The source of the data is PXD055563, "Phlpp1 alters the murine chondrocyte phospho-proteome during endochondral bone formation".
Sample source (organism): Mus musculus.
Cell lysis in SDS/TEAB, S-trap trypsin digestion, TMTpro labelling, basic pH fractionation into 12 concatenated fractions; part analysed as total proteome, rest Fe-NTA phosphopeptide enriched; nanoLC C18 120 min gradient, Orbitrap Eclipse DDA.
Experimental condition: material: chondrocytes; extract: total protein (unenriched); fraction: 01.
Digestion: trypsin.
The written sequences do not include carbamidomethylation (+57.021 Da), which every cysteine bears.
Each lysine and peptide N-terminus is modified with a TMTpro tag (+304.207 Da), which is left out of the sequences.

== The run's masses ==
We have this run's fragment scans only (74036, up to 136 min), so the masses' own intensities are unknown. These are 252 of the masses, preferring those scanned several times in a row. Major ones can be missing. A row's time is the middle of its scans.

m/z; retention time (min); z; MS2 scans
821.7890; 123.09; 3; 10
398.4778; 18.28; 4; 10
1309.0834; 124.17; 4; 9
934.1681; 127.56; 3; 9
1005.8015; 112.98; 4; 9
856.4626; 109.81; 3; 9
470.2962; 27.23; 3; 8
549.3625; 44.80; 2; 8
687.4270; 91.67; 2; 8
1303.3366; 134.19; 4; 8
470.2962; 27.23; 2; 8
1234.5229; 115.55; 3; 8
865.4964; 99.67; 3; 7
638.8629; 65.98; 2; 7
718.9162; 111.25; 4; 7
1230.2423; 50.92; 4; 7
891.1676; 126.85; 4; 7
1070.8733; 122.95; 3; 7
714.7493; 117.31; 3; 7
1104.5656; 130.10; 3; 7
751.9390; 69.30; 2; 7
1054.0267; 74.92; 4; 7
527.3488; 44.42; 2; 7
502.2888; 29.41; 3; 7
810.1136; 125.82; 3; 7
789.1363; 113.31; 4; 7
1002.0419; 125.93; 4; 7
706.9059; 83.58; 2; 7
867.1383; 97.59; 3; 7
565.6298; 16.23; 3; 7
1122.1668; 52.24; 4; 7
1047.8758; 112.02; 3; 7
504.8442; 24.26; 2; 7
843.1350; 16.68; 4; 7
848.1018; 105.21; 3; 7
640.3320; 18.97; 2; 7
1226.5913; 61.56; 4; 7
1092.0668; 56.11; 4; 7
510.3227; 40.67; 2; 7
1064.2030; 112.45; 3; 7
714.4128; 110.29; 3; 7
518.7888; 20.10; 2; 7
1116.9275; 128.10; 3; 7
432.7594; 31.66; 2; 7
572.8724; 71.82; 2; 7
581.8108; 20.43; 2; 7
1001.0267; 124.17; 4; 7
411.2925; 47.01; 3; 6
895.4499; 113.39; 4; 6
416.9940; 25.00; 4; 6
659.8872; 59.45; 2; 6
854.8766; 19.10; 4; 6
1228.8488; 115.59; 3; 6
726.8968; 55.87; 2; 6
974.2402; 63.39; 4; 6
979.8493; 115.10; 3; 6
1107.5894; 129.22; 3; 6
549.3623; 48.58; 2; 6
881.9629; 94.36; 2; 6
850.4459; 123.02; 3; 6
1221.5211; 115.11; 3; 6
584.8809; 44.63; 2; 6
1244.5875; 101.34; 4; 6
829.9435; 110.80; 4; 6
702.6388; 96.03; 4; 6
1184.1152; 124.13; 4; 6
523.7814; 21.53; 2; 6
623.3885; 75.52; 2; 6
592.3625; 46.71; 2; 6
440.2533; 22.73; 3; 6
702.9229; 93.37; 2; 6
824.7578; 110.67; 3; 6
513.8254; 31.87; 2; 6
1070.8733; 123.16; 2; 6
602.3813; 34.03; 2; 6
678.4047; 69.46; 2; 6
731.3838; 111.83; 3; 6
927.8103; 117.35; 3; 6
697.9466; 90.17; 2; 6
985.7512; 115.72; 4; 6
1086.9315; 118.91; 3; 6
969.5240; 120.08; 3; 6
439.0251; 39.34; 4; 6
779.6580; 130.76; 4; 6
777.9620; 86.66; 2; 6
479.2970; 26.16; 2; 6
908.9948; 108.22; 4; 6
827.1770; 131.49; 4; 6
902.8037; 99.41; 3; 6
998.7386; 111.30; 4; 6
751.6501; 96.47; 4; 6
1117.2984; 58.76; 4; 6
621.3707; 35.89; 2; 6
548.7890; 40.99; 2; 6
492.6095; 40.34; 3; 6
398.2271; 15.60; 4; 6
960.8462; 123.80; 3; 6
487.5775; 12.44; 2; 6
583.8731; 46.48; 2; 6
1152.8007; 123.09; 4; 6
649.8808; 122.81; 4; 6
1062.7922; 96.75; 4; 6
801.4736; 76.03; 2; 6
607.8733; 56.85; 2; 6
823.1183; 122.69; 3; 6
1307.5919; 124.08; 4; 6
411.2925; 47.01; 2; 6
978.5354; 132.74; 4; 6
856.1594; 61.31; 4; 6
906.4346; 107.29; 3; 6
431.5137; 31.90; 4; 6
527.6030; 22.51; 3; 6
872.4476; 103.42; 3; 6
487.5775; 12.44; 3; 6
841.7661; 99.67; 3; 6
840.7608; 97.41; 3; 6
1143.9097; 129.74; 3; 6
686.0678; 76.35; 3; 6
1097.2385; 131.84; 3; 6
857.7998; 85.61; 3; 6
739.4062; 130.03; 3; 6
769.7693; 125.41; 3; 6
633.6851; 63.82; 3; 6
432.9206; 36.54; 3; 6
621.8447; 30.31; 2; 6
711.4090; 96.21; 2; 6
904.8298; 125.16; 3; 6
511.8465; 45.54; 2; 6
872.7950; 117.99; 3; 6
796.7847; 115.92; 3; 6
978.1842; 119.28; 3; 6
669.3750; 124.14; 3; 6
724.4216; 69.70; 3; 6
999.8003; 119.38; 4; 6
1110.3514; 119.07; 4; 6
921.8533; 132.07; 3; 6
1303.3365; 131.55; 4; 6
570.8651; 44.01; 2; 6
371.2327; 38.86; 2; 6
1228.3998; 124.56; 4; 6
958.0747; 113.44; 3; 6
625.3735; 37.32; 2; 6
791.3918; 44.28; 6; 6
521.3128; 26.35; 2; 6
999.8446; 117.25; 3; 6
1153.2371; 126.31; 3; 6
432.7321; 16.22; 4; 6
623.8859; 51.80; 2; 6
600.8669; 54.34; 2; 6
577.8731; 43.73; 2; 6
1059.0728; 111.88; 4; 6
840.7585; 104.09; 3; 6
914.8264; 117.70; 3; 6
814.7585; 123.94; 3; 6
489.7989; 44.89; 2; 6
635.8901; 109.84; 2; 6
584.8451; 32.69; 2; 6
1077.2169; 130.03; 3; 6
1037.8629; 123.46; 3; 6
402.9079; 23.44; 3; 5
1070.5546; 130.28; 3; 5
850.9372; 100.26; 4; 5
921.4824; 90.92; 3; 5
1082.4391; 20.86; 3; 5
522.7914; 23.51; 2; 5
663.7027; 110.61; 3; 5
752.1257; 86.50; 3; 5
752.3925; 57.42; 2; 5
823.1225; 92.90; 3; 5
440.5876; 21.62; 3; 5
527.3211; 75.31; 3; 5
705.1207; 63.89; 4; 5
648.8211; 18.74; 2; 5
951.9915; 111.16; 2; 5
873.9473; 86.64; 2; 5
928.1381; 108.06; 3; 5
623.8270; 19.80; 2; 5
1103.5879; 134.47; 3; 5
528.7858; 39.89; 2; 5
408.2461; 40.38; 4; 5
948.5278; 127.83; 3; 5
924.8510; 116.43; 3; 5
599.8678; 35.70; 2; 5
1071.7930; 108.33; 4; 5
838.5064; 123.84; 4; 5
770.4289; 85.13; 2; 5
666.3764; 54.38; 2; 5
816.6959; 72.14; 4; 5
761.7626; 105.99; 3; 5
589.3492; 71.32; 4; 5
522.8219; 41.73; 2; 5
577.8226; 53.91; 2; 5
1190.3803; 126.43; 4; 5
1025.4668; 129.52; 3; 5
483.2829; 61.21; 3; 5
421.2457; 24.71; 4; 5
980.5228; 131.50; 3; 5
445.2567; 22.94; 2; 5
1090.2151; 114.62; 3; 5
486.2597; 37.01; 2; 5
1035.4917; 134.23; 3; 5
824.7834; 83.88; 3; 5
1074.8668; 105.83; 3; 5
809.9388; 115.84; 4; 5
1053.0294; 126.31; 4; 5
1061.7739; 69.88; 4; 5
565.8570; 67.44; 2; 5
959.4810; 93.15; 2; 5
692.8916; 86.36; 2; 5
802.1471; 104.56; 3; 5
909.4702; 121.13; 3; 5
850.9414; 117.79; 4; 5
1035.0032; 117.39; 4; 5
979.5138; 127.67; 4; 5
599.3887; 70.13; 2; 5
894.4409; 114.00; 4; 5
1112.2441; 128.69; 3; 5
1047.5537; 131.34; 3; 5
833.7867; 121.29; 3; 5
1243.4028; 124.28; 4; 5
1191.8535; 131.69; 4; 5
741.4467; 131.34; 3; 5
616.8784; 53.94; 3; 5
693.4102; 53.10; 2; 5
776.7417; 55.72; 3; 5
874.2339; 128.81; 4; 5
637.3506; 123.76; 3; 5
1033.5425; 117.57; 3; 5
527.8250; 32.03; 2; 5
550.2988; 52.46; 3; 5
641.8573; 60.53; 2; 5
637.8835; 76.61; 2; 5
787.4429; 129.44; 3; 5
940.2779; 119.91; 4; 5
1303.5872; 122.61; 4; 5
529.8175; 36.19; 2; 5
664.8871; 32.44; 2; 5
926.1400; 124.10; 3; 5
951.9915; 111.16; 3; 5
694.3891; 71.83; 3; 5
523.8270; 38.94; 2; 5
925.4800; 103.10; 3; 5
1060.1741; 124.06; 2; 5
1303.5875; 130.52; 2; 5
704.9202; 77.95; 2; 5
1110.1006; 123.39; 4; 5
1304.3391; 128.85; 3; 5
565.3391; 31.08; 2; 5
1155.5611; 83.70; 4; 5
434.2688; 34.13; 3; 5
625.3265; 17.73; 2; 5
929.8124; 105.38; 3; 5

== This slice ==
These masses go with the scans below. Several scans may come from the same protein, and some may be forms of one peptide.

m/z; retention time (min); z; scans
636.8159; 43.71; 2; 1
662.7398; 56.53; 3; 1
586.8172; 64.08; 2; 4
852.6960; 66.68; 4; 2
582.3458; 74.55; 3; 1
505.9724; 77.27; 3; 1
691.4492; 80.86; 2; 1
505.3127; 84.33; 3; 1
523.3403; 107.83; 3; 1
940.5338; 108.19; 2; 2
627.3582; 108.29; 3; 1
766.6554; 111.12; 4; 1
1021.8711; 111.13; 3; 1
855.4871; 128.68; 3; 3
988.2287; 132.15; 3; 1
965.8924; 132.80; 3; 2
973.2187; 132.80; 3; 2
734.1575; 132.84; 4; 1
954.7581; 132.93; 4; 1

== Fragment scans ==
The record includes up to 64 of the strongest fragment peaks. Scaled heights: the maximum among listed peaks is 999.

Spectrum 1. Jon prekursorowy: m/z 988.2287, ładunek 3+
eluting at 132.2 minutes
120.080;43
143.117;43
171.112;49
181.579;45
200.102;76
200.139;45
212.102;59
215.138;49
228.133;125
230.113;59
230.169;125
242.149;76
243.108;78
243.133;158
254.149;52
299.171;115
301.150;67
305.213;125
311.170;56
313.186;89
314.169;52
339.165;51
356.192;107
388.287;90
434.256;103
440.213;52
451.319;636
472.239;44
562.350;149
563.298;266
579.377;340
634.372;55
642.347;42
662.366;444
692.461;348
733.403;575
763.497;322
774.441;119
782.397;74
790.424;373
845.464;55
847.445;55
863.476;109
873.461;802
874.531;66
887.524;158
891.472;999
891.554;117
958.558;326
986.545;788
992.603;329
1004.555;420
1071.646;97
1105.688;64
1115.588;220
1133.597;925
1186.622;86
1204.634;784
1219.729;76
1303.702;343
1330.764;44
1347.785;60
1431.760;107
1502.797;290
Leading candidate: EEVAGTLEAVQAIQNITQALQK
Conf.: 0.99
Alternatives: none in contention
Explained peaks: 891.472 = b(6); 1133.597 = b(8); 873.461 = b(6)-H2O; 986.545 = b(7)-H2O; 1204.634 = b(9); 451.319 = y(1); 733.403 = b(4); 662.366 = b(3); 1004.555 = b(7); 790.424 = b(5); 692.461 = y(3); 1303.702 = b(10); 579.377 = y(2); 992.603 = y(6); 763.497 = y(4); 1502.797 = b(12); 563.298 = b(2); 1115.588 = b(8)-H2O; 243.133 = LE internal; 562.350 = y(2)-NH3; 228.133 = VQ internal; 305.213 = intact tag; 891.554 = y(5); 299.171 = AVQ internal; 863.476 = a(6); 1431.760 = b(11); 356.192 = IQN internal; 434.256 = b(1); 313.186 = QAI internal; 1186.622 = b(9)-H2O; 243.108 = QN internal; 200.102 = QA internal; 242.149 = IQ internal; 1219.729 = y(8); 301.150 = TQA internal; 874.531 = y(5)-NH3; 1105.688 = y(7); 1347.785 = y(9); 230.113 = TQ internal; 212.102 = TQ-H2O internal; 634.372 = a(3); 314.169 = LEA internal; 171.112 = VA internal; 215.138 = TL internal; 200.139 = VQ-CO internal; 1330.764 = y(9)-NH3; 143.117 = VA-CO internal

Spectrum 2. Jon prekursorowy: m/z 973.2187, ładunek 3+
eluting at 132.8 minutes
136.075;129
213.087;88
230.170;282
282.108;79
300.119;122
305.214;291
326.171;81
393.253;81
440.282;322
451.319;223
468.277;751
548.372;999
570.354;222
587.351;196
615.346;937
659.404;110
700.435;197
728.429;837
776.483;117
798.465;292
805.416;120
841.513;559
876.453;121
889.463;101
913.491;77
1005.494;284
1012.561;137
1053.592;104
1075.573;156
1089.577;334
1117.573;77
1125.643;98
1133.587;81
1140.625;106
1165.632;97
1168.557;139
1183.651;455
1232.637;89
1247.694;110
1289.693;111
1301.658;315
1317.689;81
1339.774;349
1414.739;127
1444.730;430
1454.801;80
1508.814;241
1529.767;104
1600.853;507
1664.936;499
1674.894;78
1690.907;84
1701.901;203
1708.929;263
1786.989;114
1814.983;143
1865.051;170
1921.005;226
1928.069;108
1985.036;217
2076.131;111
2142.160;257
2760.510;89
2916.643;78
Leading candidate: YFILPDSLPLDTLLVDVEPK with a sodium ion in place of a proton (+21.982 Da); the site is not settled
Conf.: 0.90
Alternatives: none in contention
Explained peaks: 548.372 = y(2); 615.346 = b(2); 728.429 = b(3); 468.277 = b(1); 841.513 = b(4); 1600.853 = b(11); 1664.936 = y(12); 440.282 = a(1); 305.214 = intact tag; 2142.160 = b(16); 451.319 = y(1); 1701.901 = b(12); 700.435 = a(3); 587.351 = a(2); 1865.051 = y(14); 1814.983 = b(13); 136.075 = immonium Y; 300.119 = PDS internal; 776.483 = y(4); 1786.989 = a(13); 659.404 = y(9)++; 1928.069 = b(14); 1140.625 = b(7); 1053.592 = b(6); 213.087 = PD internal; 326.171 = LPD internal; 1454.801 = y(10); 282.108 = PDS-H2O internal

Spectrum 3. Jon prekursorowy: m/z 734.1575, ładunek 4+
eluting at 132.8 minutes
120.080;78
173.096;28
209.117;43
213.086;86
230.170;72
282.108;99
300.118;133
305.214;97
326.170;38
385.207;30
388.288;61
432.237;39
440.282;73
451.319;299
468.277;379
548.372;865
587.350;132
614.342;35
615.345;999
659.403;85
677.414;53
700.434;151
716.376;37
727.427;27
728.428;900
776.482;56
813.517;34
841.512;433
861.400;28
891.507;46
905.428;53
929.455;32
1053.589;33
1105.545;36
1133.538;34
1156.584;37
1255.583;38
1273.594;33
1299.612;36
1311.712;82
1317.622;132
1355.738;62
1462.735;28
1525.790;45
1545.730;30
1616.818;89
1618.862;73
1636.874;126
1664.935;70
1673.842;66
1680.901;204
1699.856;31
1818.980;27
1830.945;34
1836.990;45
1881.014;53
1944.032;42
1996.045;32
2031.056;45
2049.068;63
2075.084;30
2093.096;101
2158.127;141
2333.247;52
Against scan 2, the neutral mass is about 15.97 Da heavier. Shared peaks include that scan's b(2), b(3), b(4), b(6), y(1), y(2), y(4) and y(9)++. Shifted by that mass: scan 2's b(11) to 1616.818, b(13) to 1830.945, b(14) to 1944.032, b(16) to 2158.127, y(12) to 1680.901.
Leading candidate: YFILPDSLPLDTLLVDVEPK with a calcium ion in place of two protons (+37.947 Da); the site is not settled
Conf.: 0.90
Alternatives: none in contention
Explained peaks: 615.345 = b(2); 728.428 = b(3); 548.372 = y(2); 841.512 = b(4); 468.277 = b(1); 451.319 = y(1); 1680.901 = y(12); 700.434 = a(3); 2158.127 = b(16); 300.118 = PDS internal; 587.350 = a(2); 2093.096 = y(16); 282.108 = PDS-H2O internal; 305.214 = intact tag; 1616.818 = b(11); 213.086 = PD internal; 659.403 = y(9)++; 120.080 = immonium F; 440.282 = a(1); 776.482 = y(4); 1881.014 = y(14); 677.414 = y(3); 891.507 = y(5); 1944.032 = b(14); 326.170 = LPD internal; 1830.945 = b(13); 813.517 = a(4); 1053.589 = b(6); 1996.045 = y(15); 1699.856 = b(12)-H2O; 2075.084 = y(16)-H2O

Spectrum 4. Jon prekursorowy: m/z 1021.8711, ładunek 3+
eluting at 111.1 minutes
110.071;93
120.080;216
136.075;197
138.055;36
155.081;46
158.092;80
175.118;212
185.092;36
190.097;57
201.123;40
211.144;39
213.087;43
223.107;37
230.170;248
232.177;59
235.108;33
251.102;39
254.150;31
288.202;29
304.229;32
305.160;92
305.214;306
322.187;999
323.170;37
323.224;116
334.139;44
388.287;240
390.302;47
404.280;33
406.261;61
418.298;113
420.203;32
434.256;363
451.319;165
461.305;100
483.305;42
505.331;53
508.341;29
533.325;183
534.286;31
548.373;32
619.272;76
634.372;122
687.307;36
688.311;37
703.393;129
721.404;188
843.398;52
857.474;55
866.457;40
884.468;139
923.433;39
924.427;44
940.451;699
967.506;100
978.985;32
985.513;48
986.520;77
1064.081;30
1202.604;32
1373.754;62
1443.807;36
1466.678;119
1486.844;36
Leading candidate: EVTSYTFSMDILKPGVSYDFR
Conf.: 0.99
Alternatives: none in contention
Explained peaks: 322.187 = y(2); 940.451 = y(8); 434.256 = b(1); 305.214 = intact tag; 120.080 = immonium F; 175.118 = y(1); 136.075 = immonium Y; 721.404 = b(4); 533.325 = b(2); 884.468 = b(5); 703.393 = b(4)-H2O; 634.372 = b(3); 967.506 = b(6)-H2O; 305.160 = y(2)-NH3; 158.092 = y(1)-NH3; 619.272 = PGVSYD internal; 406.261 = a(1); 857.474 = y(12)++; 505.331 = a(2); 843.398 = y(7); 985.513 = b(6); 155.081 = PG internal; 201.123 = VT internal; 866.457 = b(5)-H2O; 923.433 = y(8)-NH3; 251.102 = SY internal; 223.107 = SY-CO internal; 687.307 = y(5); 235.108 = FS internal; 254.150 = PGV internal

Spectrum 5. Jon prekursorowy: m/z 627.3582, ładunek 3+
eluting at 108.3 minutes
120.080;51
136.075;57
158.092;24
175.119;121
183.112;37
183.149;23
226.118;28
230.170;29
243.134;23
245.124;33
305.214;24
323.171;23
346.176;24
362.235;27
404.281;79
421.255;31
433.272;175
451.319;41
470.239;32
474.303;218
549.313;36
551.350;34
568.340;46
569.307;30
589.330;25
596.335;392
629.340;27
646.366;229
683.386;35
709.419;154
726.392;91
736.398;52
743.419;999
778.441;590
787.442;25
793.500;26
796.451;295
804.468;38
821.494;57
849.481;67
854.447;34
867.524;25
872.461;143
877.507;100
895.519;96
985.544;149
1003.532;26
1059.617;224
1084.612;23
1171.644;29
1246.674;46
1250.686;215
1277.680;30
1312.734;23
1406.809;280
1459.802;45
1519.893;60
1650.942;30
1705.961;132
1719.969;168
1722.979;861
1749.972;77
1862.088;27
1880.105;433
Leading candidate: GAYLSVLEPPQFVR
Conf.: 0.99
Alternatives: none in contention
Explained peaks: 743.419 = y(6); 778.441 = b(5)-H2O; 596.335 = b(3); 796.451 = b(5); 646.366 = y(5); 433.272 = b(2); 709.419 = b(4); 985.544 = y(8); 872.461 = y(7); 175.119 = y(1); 877.507 = b(6)-H2O; 895.519 = b(6); 726.392 = y(6)-NH3; 136.075 = immonium Y; 120.080 = immonium F; 568.340 = a(3); 1459.802 = b(11); 549.313 = y(4); 854.447 = y(7)-H2O; 470.239 = PPQF internal; 421.255 = y(3); 569.307 = PPQFV internal; 1171.644 = y(10); 226.118 = PQ internal; 362.235 = b(1); 629.340 = y(5)-NH3; 867.524 = a(6); 158.092 = y(1)-NH3; 305.214 = intact tag; 1084.612 = y(9); 323.171 = PPQ internal; 243.134 = LE internal
Another precursor seems to contribute: VFNRPILFDIVSR (3+, m/z 627.37): 474.303 = y(4); 551.350 = b(2); 589.330 = y(5); 736.398 = y(6); 821.494 = b(4); 849.481 = y(7); 1059.617 = y(9); 1406.809 = b(9); 1519.893 = b(10)

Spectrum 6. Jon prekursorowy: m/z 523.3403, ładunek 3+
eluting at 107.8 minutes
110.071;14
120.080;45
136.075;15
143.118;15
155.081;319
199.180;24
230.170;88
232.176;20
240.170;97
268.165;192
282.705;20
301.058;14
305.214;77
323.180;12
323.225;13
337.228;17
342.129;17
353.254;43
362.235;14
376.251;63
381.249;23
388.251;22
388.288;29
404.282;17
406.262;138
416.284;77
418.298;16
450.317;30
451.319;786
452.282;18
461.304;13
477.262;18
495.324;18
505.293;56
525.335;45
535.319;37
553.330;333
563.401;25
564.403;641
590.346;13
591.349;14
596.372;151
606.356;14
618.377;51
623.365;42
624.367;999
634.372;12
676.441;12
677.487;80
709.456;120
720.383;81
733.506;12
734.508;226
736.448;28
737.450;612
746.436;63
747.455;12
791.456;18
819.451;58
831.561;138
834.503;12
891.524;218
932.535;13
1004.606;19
Leading candidate: TFALPGIIK
Conf.: 0.99
Alternatives: none in contention
Explained peaks: 624.367 = b(3); 451.319 = y(1); 564.403 = y(2); 737.450 = b(4); 553.330 = b(2); 155.081 = PG internal; 734.508 = y(4); 891.524 = b(6); 268.165 = LPG internal; 596.372 = a(3); 406.262 = b(1); 831.561 = y(5); 709.456 = a(4); 677.487 = y(3); 305.214 = intact tag; 416.284 = y(5)++; 525.335 = a(2); 120.080 = immonium F; 535.319 = b(2)-H2O; 381.249 = LPGI internal; 282.705 = y(2)++; 1004.606 = b(7); 606.356 = b(3)-H2O; 834.503 = b(5)

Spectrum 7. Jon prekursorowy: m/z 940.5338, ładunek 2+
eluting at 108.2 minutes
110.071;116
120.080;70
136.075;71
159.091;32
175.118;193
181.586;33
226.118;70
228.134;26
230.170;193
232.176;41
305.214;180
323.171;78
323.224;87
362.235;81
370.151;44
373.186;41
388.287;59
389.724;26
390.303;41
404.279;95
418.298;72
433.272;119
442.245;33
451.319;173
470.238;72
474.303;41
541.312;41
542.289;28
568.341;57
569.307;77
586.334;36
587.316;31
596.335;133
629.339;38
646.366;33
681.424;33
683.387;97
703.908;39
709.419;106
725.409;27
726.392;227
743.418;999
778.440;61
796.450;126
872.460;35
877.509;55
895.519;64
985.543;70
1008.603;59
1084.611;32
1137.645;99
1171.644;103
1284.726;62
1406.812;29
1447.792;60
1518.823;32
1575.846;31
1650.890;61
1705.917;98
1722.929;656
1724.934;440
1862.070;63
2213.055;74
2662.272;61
The same neutral mass as scan 5, in a different charge state and at about the same time. Shared peaks include scan 5's b(6), y(1), y(5), y(6), y(7), y(8), y(9) and y(10).
Leading candidate: GAYLSVLEPPQFVR
Conf.: 0.99
Alternatives: none in contention
Explained peaks: 743.418 = y(6); 726.392 = y(6)-NH3; 175.118 = y(1); 305.214 = intact tag; 596.335 = b(3); 796.450 = b(5); 433.272 = b(2); 709.419 = b(4); 1171.644 = y(10); 1137.645 = b(8); 362.235 = b(1); 323.171 = PPQ internal; 569.307 = PPQFV internal; 470.238 = PPQF internal; 136.075 = immonium Y; 226.118 = PQ internal; 120.080 = immonium F; 985.543 = y(8); 895.519 = b(6); 1284.726 = y(11); 778.440 = b(5)-H2O; 1447.792 = y(12); 1008.603 = b(7); 568.341 = a(3); 877.509 = b(6)-H2O; 373.186 = PQF internal; 629.339 = y(5)-NH3; 872.460 = y(7); 681.424 = a(4); 646.366 = y(5); 1518.823 = y(13); 1084.611 = y(9)

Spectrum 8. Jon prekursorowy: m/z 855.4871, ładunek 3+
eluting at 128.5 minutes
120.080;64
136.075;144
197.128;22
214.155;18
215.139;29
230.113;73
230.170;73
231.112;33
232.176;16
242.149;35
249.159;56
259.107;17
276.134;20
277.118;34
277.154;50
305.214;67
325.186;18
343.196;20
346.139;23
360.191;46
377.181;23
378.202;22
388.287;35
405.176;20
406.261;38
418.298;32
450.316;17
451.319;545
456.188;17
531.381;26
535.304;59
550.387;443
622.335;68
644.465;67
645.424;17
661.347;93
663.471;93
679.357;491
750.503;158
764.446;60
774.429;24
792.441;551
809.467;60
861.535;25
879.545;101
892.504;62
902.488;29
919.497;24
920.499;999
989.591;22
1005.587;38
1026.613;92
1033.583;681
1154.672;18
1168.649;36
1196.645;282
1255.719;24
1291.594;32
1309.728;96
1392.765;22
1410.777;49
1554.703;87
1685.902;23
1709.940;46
Leading candidate: TESGLQIYLTQFESLVK
Conf.: 0.99
Alternatives: none in contention
Explained peaks: 920.499 = b(6); 1033.583 = b(7); 792.441 = b(5); 451.319 = y(1); 679.357 = b(4); 550.387 = y(2); 1196.645 = b(8); 750.503 = y(4); 136.075 = immonium Y; 879.545 = y(5); 1309.728 = b(9); 661.347 = b(4)-H2O; 663.471 = y(3); 1026.613 = y(6); 230.113 = TQ internal; 622.335 = b(3); 305.214 = intact tag; 120.080 = immonium F; 892.504 = a(6); 764.446 = a(5); 535.304 = b(2); 249.159 = IY-CO internal; 277.154 = IY internal; 1410.777 = b(10); 360.191 = YLT-H2O internal; 1005.587 = a(7); 406.261 = b(1); 1168.649 = a(8); 242.149 = LQ internal; 277.118 = FE internal; 215.139 = LT internal; 902.488 = b(6)-H2O; 861.535 = y(5)-H2O; 1255.719 = y(8); 774.429 = b(5)-H2O; 1685.902 = b(12); 377.181 = TQF internal; 197.128 = LT-H2O internal; 1392.765 = b(10)-H2O; 378.202 = YLT internal; 343.196 = LTQ internal; 276.134 = QF internal; 405.176 = QFE internal; 325.186 = LTQ-H2O internal; 214.155 = LQ-CO internal; 1154.672 = y(7); 259.107 = FE-H2O internal

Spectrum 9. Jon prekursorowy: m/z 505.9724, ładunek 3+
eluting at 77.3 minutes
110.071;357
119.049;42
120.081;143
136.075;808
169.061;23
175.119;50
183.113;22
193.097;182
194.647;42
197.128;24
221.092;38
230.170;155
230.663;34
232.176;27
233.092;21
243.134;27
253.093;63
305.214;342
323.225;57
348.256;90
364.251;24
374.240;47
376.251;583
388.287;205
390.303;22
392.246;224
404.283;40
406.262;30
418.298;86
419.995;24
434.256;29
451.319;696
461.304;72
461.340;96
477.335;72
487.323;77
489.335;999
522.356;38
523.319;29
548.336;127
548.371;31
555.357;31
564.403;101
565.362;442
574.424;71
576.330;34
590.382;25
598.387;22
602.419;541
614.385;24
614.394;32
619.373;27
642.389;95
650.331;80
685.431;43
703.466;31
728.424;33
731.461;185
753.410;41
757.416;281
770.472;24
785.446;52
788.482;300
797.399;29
Leading candidate: ALLEGYNK
Conf.: 0.99
Alternatives: none in contention
Explained peaks: 489.335 = b(2); 136.075 = immonium Y; 451.319 = y(1); 376.251 = b(1); 602.419 = b(3); 565.362 = y(2); 305.214 = intact tag; 788.482 = b(5); 731.461 = b(4); 193.097 = GY-CO internal; 548.336 = y(2)-NH3; 461.340 = a(2); 348.256 = a(1); 574.424 = a(3); 785.446 = y(4); 221.092 = GY internal; 728.424 = y(3); 703.466 = a(4); 243.134 = LE internal; 770.472 = b(5)-H2O

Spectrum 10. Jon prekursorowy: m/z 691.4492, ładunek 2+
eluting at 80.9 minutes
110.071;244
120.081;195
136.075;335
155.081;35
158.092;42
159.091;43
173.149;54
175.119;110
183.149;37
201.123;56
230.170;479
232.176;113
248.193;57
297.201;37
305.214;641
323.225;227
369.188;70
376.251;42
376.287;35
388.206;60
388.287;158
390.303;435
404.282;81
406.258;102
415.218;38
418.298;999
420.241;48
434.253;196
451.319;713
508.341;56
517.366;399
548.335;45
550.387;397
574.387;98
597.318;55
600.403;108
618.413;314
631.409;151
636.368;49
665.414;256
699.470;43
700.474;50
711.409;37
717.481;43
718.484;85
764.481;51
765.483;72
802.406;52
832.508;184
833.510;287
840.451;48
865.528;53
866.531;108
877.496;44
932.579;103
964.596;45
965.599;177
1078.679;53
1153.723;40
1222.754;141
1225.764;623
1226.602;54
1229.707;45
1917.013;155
Leading candidate: IVTVDVK
Conf.: 0.99
Alternatives: none in contention
Explained peaks: 418.298 = b(1); 451.319 = y(1); 305.214 = intact tag; 390.303 = a(1); 517.366 = b(2); 550.387 = y(2); 618.413 = b(3); 665.414 = y(3); 832.508 = b(5); 600.403 = b(3)-H2O; 865.528 = y(5); 764.481 = y(4); 964.596 = y(6); 699.470 = b(4)-H2O; 717.481 = b(4); 415.218 = VTVD internal

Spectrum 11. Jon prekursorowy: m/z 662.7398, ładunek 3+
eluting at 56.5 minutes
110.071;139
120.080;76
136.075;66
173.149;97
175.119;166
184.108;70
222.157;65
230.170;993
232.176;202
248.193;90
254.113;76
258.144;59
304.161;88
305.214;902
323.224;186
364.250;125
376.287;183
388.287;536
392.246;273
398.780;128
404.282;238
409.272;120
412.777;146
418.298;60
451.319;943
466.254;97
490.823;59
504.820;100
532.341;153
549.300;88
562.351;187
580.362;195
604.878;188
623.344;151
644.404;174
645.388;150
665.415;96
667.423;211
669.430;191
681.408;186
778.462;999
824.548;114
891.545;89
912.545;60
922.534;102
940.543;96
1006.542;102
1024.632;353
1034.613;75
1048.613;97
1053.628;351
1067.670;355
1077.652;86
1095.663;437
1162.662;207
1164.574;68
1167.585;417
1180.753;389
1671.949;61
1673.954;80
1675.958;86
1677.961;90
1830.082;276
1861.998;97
Leading candidate: SKPSSLPTEK
Conf.: 0.99
Alternatives: none in contention
Explained peaks: 778.462 = y(4); 451.319 = y(1); 305.214 = intact tag; 1095.663 = b(5); 1067.670 = a(5); 392.246 = b(1); 1162.662 = y(8); 580.362 = y(2); 604.878 = b(6)++; 562.351 = y(2)-H2O; 681.408 = y(3); 644.404 = b(7)-H2O++; 412.777 = b(2)++; 364.250 = a(1); 824.548 = b(2); 504.820 = b(4)++; 891.545 = y(5); 1077.652 = b(5)-H2O

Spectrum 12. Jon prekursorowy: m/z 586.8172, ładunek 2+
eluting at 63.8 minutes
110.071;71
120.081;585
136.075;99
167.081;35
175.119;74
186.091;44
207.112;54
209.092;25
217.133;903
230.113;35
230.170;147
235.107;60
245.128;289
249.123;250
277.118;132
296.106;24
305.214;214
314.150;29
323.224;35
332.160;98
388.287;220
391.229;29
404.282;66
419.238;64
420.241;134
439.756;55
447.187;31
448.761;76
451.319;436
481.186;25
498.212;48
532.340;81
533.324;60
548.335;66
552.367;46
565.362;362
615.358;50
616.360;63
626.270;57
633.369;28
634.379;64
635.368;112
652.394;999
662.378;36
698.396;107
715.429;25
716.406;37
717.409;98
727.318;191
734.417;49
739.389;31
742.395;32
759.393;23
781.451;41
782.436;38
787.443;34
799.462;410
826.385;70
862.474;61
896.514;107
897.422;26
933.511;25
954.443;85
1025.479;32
Leading candidate: no peptide assigned

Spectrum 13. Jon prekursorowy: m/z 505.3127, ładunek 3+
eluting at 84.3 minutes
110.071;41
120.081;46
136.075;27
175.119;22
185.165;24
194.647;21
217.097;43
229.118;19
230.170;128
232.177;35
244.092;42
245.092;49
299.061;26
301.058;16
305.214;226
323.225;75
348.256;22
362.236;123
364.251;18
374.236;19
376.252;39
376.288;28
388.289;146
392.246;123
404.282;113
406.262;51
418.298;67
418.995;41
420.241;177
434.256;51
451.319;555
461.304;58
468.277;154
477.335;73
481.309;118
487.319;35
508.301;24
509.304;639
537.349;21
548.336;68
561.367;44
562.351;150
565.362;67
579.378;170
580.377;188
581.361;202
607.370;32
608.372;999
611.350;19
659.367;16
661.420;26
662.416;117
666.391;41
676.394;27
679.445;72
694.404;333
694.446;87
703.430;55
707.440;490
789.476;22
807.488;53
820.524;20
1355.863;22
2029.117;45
Leading candidate: IEFLQQK
Conf.: 0.98
Alternatives: none in contention
Explained peaks: 451.319 = y(1); 707.440 = y(3); 694.404 = b(3); 305.214 = intact tag; 579.378 = y(2); 562.351 = y(2)-NH3; 418.298 = b(1); 807.488 = b(4); 120.081 = immonium F; 561.367 = y(2)-H2O; 676.394 = b(3)-H2O; 789.476 = b(4)-H2O; 820.524 = y(4)

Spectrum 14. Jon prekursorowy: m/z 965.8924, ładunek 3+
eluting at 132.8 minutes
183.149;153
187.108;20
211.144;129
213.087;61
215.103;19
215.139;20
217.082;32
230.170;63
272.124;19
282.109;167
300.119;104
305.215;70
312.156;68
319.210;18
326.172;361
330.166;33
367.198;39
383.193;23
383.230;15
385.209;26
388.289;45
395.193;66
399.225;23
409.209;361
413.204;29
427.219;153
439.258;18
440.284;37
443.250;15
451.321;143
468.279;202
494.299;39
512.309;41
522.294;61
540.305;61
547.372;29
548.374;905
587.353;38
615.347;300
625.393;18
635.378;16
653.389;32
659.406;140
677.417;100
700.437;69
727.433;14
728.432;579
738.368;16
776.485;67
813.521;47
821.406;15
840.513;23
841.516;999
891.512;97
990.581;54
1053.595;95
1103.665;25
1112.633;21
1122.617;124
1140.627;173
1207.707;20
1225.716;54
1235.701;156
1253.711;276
Relative to scan 2, this peptide measures about 21.98 Da lighter. Shared peaks include scan 2's b(3), b(4), b(6), b(7), y(1), y(2), y(4) and y(9)++.
Leading candidate: YFILPDSLPLDTLLVDVEPK
Conf.: 0.99
Alternatives: none in contention
Explained peaks: 841.516 = b(4); 548.374 = y(2); 728.432 = b(3); 326.172 = LPD internal; 615.347 = b(2); 1253.711 = b(8); 468.279 = b(1); 1140.627 = b(7); 282.109 = PDS-H2O internal; 1235.701 = b(8)-H2O; 183.149 = LP-CO internal; 427.219 = PLDT internal; 451.321 = y(1); 659.406 = y(9)++; 211.144 = LP internal; 1122.617 = b(7)-H2O; 300.119 = PDS internal; 677.417 = y(3); 891.512 = y(5); 1053.595 = b(6); 305.215 = intact tag; 700.437 = a(3); 312.156 = LDT-H2O internal; 776.485 = y(4); 540.305 = PLDTL internal; 213.087 = PD internal; 1225.716 = a(8); 990.581 = y(6); 813.521 = a(4); 587.353 = a(2); 440.284 = a(1); 330.166 = LDT internal; 217.082 = DT internal; 653.389 = PLDTLL internal; 413.204 = LPDS internal; 1103.665 = y(7); 1112.633 = a(7); 215.139 = TL internal; 187.108 = VD-CO internal; 215.103 = VD internal; 439.258 = ILPD internal; 443.250 = LDTL internal

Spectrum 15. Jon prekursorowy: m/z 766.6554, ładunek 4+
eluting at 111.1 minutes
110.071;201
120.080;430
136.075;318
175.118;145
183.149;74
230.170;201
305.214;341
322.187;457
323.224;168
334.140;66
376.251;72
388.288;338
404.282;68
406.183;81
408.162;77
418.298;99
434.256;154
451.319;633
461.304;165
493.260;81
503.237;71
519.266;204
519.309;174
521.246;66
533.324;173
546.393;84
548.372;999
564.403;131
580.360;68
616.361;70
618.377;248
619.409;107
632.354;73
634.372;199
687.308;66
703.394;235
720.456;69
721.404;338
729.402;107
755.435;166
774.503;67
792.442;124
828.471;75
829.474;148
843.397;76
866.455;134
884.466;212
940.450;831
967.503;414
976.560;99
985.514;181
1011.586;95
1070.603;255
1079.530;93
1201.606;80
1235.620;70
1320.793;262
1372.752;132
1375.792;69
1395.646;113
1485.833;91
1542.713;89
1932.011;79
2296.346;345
The same neutral mass as scan 4, in a different charge state and at about the same time. Shared peaks include scan 4's b(4), b(5), b(6), y(1), y(2), y(5), y(7) and y(8).
Leading candidate: EVTSYTFSMDILKPGVSYDFR
Conf.: 0.99
Alternatives: none in contention
Explained peaks: 940.450 = y(8); 322.187 = y(2); 120.080 = immonium F; 967.503 = b(6)-H2O; 305.214 = intact tag; 721.404 = b(4); 136.075 = immonium Y; 703.394 = b(4)-H2O; 884.466 = b(5); 634.372 = b(3); 985.514 = b(6); 533.324 = b(2); 434.256 = b(1); 175.118 = y(1); 866.455 = b(5)-H2O; 1372.752 = y(9); 1485.833 = y(10); 546.393 = LK internal; 1201.606 = b(8)-H2O; 1932.011 = y(14); 843.397 = y(7); 616.361 = b(3)-H2O; 774.503 = DILK internal; 687.308 = y(5)

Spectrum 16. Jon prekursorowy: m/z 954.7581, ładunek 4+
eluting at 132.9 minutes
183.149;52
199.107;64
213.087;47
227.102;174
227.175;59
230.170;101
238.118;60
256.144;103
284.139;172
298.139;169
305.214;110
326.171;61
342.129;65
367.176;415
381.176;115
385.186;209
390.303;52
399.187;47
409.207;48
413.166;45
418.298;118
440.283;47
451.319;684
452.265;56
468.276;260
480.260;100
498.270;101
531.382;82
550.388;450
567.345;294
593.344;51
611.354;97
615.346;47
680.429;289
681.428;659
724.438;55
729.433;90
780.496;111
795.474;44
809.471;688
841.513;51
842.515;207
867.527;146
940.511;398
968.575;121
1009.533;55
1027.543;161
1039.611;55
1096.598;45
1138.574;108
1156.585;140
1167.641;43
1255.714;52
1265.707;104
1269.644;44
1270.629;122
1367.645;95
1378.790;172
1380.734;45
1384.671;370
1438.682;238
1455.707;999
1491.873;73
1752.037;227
Leading candidate: YVLEMSENNAPWTILLASVDPEATSVMVK
Conf.: 0.99
Alternatives: none in contention
Explained peaks: 1455.707 = b(10); 809.471 = b(4); 451.319 = y(1); 681.428 = y(3); 550.388 = y(2); 367.176 = PWT-H2O internal; 940.511 = b(5); 1384.671 = b(9); 567.345 = b(2); 680.429 = b(3); 468.276 = b(1); 1438.682 = b(10)-NH3; 385.186 = PWT internal; 227.102 = PE internal; 284.139 = PW internal; 298.139 = PEA internal; 1027.543 = b(6); 867.527 = y(5); 1156.585 = b(7); 1270.629 = b(8); 968.575 = y(6); 780.496 = y(4); 305.214 = intact tag; 1138.574 = b(7)-H2O; 1265.707 = y(9); 256.144 = PW-CO internal; 498.270 = PWTI internal; 611.354 = PWTIL internal; 1367.645 = b(9)-NH3; 342.129 = DPE internal; 199.107 = PE-CO internal; 227.175 = IL internal; 1009.533 = b(6)-H2O; 724.438 = PWTILL internal; 1039.611 = y(7); 399.187 = SVDP internal; 440.283 = a(1); 213.087 = DP internal; 413.166 = DPEA internal; 1380.734 = y(10)

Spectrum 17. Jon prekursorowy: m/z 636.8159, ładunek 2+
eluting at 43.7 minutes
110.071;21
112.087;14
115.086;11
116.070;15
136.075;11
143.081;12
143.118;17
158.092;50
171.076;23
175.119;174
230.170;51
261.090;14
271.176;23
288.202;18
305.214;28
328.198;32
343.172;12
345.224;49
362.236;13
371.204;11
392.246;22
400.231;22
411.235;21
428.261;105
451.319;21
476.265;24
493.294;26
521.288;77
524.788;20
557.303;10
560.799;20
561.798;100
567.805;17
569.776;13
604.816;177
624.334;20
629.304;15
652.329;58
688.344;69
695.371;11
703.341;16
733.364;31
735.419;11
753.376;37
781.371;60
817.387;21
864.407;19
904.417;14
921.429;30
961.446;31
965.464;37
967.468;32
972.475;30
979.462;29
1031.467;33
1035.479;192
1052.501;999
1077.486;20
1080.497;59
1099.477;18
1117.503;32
Leading candidate: SEMEM(+15.99)GLR
Conf.: 0.95
Alternatives: none in contention
Explained peaks: 604.816 = parent-CH4SO++; 175.119 = y(1); 428.261 = y(4)-CH4SO; 521.288 = b(2); 688.344 = y(6)-CH4SO; 781.371 = b(4); 1080.497 = b(7)-H2O; 652.329 = b(3); 158.092 = y(1)-NH3; 345.224 = y(3); 753.376 = a(4); 328.198 = y(3)-NH3; 921.429 = b(6)-CH4SO; 305.214 = intact tag; 493.294 = a(2); 271.176 = y(2)-NH3; 392.246 = b(1); 817.387 = y(7)-CH4SO; 624.334 = a(3); 864.407 = b(5)-CH4SO; 288.202 = y(2); 112.087 = immonium R-NH3; 557.303 = y(5)-CH4SO

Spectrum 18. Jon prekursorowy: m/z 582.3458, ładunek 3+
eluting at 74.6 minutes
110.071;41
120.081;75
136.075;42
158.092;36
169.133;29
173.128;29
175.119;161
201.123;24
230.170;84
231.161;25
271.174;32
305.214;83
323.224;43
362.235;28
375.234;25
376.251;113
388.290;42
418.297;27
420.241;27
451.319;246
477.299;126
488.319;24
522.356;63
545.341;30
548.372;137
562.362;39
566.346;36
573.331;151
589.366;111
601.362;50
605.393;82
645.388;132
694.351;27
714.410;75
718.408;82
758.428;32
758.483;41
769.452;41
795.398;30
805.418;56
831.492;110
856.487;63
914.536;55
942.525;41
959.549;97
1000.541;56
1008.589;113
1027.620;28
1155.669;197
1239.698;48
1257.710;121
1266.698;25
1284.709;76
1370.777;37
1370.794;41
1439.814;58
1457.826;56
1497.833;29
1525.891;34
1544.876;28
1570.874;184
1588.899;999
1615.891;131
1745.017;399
Leading candidate: REPVQLETLSIR
Conf.: 0.99
Alternatives: none in contention
Explained peaks: 1745.017 = parent; 1155.669 = y(10); 175.119 = y(1); 573.331 = b(2)-NH3; 1257.710 = b(8); 589.366 = y(5); 831.492 = y(7); 959.549 = y(8); 305.214 = intact tag; 718.408 = y(6); 1284.709 = y(11); 1439.814 = b(10)-H2O; 1457.826 = b(10); 914.536 = b(5); 1239.698 = b(8)-H2O; 1370.794 = b(9); 942.525 = y(8)-NH3; 769.452 = b(4)-NH3; 562.362 = a(2); 158.092 = y(1)-NH3; 271.174 = y(2)-NH3; 1027.620 = b(6); 231.161 = b(1)++; 375.234 = y(3); 1266.698 = y(11)-H2O; 488.319 = y(4)

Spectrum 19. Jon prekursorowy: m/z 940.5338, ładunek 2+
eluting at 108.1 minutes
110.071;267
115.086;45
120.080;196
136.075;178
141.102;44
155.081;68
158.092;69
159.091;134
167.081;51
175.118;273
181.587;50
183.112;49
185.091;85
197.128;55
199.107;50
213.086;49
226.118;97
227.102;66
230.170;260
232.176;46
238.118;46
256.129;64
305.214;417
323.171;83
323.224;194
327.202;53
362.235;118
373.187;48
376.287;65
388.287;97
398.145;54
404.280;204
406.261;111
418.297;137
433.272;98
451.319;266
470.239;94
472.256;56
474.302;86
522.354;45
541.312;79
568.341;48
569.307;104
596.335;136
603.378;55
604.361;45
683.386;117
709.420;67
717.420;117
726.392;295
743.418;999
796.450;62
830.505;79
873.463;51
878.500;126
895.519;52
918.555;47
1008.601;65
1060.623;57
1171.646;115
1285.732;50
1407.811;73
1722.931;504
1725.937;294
Same precursor as scan 7 and at about the same time. Shared peaks include that scan's b(3), b(4), b(5), b(6), b(7), y(1), y(6) and y(10).
Leading candidate: GAYLSVLEPPQFVR
Conf.: 0.99
Alternatives: none in contention
Explained peaks: 743.418 = y(6); 305.214 = intact tag; 726.392 = y(6)-NH3; 175.118 = y(1); 120.080 = immonium F; 136.075 = immonium Y; 596.335 = b(3); 362.235 = b(1); 1171.646 = y(10); 569.307 = PPQFV internal; 433.272 = b(2); 470.239 = PPQF internal; 323.171 = PPQ internal; 158.092 = y(1)-NH3; 709.420 = b(4); 1008.601 = b(7); 796.450 = b(5); 472.256 = PQFV internal; 895.519 = b(6); 373.187 = PQF internal; 568.341 = a(3)

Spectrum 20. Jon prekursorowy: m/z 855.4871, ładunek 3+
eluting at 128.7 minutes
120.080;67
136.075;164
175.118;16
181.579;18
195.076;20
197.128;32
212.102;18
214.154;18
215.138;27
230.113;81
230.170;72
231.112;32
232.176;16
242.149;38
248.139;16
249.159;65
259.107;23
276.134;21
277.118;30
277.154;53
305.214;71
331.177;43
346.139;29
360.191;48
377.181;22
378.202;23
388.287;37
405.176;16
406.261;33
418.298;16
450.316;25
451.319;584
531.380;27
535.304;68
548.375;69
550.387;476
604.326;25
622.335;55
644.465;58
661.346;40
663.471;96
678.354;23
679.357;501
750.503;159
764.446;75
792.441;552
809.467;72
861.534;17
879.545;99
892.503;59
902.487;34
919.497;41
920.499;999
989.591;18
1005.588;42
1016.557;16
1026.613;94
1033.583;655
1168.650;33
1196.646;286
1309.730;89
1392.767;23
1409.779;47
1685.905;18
Same precursor as scan 8 and at about the same time. The peaks in common include that scan's b(9), b(12), y(1), y(2), y(3), y(4), y(5) and y(6).
Leading candidate: TESGLQIYLTQFESLVK
Conf.: 0.99
Alternatives: none in contention
Explained peaks: 920.499 = b(6); 1033.583 = b(7); 451.319 = y(1); 792.441 = b(5); 679.357 = b(4); 550.387 = y(2); 1196.646 = b(8); 136.075 = immonium Y; 750.503 = y(4); 879.545 = y(5); 663.471 = y(3); 1026.613 = y(6); 1309.730 = b(9); 230.113 = TQ internal; 764.446 = a(5); 305.214 = intact tag; 535.304 = b(2); 120.080 = immonium F; 249.159 = IY-CO internal; 892.503 = a(6); 622.335 = b(3); 277.154 = IY internal; 360.191 = YLT-H2O internal; 1005.588 = a(7); 661.346 = b(4)-H2O; 242.149 = LQ internal; 902.487 = b(6)-H2O; 406.261 = b(1); 1168.650 = a(8); 197.128 = LT-H2O internal; 277.118 = FE internal; 215.138 = LT internal; 604.326 = b(3)-H2O; 259.107 = FE-H2O internal; 1392.767 = b(10)-H2O; 378.202 = YLT internal; 377.181 = TQF internal; 276.134 = QF internal; 212.102 = TQ-H2O internal; 214.154 = LQ-CO internal; 1685.905 = b(12); 861.534 = y(5)-H2O; 248.139 = QF-CO internal; 1016.557 = b(7)-NH3; 405.176 = QFE internal

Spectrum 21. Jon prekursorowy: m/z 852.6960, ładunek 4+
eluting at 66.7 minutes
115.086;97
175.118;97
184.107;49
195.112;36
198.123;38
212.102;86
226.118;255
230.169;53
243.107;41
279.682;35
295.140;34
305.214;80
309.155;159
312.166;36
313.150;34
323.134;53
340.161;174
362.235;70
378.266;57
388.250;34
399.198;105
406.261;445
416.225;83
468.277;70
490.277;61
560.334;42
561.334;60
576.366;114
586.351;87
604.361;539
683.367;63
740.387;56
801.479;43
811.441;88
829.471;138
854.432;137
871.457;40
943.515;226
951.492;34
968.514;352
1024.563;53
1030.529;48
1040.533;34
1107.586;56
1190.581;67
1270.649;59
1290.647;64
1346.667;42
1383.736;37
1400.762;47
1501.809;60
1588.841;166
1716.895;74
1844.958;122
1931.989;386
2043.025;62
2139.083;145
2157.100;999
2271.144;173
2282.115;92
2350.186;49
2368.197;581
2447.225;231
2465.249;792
Leading candidate: TPTPQNPPNPQSQQSTLYRPPSSLAPGSR
Conf.: 0.99
Alternatives: none in contention
Explained peaks: 2157.100 = y(20); 2465.249 = y(23); 2368.197 = y(22); 604.361 = b(3); 406.261 = b(1); 1931.989 = y(18); 968.514 = y(10); 226.118 = PQ internal; 2447.225 = y(23)-H2O; 943.515 = b(6); 340.161 = PQN internal; 2271.144 = y(21); 1588.841 = y(15); 309.155 = NPP internal; 2139.083 = y(20)-H2O; 829.471 = b(5); 854.432 = y(9)-NH3; 1844.958 = y(17); 576.366 = a(3); 399.198 = y(4)-NH3; 175.118 = y(1); 586.351 = b(3)-H2O; 212.102 = NP internal; 416.225 = y(4); 305.214 = intact tag; 1716.895 = y(16); 2043.025 = y(19)-NH3; 1501.809 = y(14); 1270.649 = y(12)-NH3; 378.266 = a(1); 1107.586 = y(11)-NH3; 184.107 = NP-CO internal; 2350.186 = y(22)-H2O; 1030.529 = y(19)++; 1400.762 = y(13); 801.479 = a(5); 243.107 = QN internal; 871.457 = y(9); 198.123 = PQ-CO internal; 1383.736 = y(13)-NH3; 195.112 = PP internal; 951.492 = y(10)-NH3; 295.140 = PQS-H2O internal; 313.150 = PQS internal

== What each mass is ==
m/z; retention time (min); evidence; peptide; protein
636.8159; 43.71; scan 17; SEMEM(+15.99)GLR; Hk1
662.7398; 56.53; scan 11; SKPSSLPTEK; Fcho2
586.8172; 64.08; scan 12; not assigned; -
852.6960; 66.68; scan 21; TPTPQNPPNPQSQQSTLYRPPSSLAPGSR; Sdk2
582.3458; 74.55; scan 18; REPVQLETLSIR; Snrpd1
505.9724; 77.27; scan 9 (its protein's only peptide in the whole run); ALLEGYNK; Dctn3 (rests on one peptide)
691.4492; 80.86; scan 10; IVTVDVK; Sdk2
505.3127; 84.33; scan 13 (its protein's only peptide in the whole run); IEFLQQK; Lrrc9 (rests on one peptide)
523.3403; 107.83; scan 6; TFALPGIIK; Fcho2
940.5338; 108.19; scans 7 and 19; GAYLSVLEPPQFVR; Sdk2
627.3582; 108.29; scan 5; GAYLSVLEPPQFVR; Sdk2
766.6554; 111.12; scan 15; EVTSYTFSMDILKPGVSYDFR; Sdk2
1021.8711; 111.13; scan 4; EVTSYTFSMDILKPGVSYDFR; Sdk2
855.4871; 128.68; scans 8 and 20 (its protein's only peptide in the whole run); TESGLQIYLTQFESLVK; Procr (rests on one peptide)
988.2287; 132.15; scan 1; EEVAGTLEAVQAIQNITQALQK; Fcho2
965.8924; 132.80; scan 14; YFILPDSLPLDTLLVDVEPK; Snrpd1
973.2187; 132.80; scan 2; YFILPDSLPLDTLLVDVEPK and a sodium ion in place of a proton (+21.982 Da), position not fixed by the fragments; Snrpd1
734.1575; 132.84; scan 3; YFILPDSLPLDTLLVDVEPK with a calcium ion in place of two protons (+37.947 Da) (unlocalised); Snrpd1
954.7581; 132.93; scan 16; YVLEMSENNAPWTILLASVDPEATSVMVK; Sdk2

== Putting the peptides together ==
- Scans 1, 6 and 11: 3 peptides of F-BAR domain only protein 2 (Fcho2, Q3UQN2). These scans cover residues 117-138, 289-297 and 410-419 of its 809 residues.
- Scans 2, 3, 14 and 18: 2 peptides of Small nuclear ribonucleoprotein Sm D1 (Snrpd1, P62315). These scans cover residues 50-61 and 67-86 of its 119 residues.
- Scans 4, 5, 7, 10, 15, 16, 19 and 21: 5 peptides of Protein sidekick-2 (Sdk2, Q6V4S5). These scans cover residues 303-316, 629-657, 1777-1783, 1883-1903 and 2138-2166 of its 2176 residues.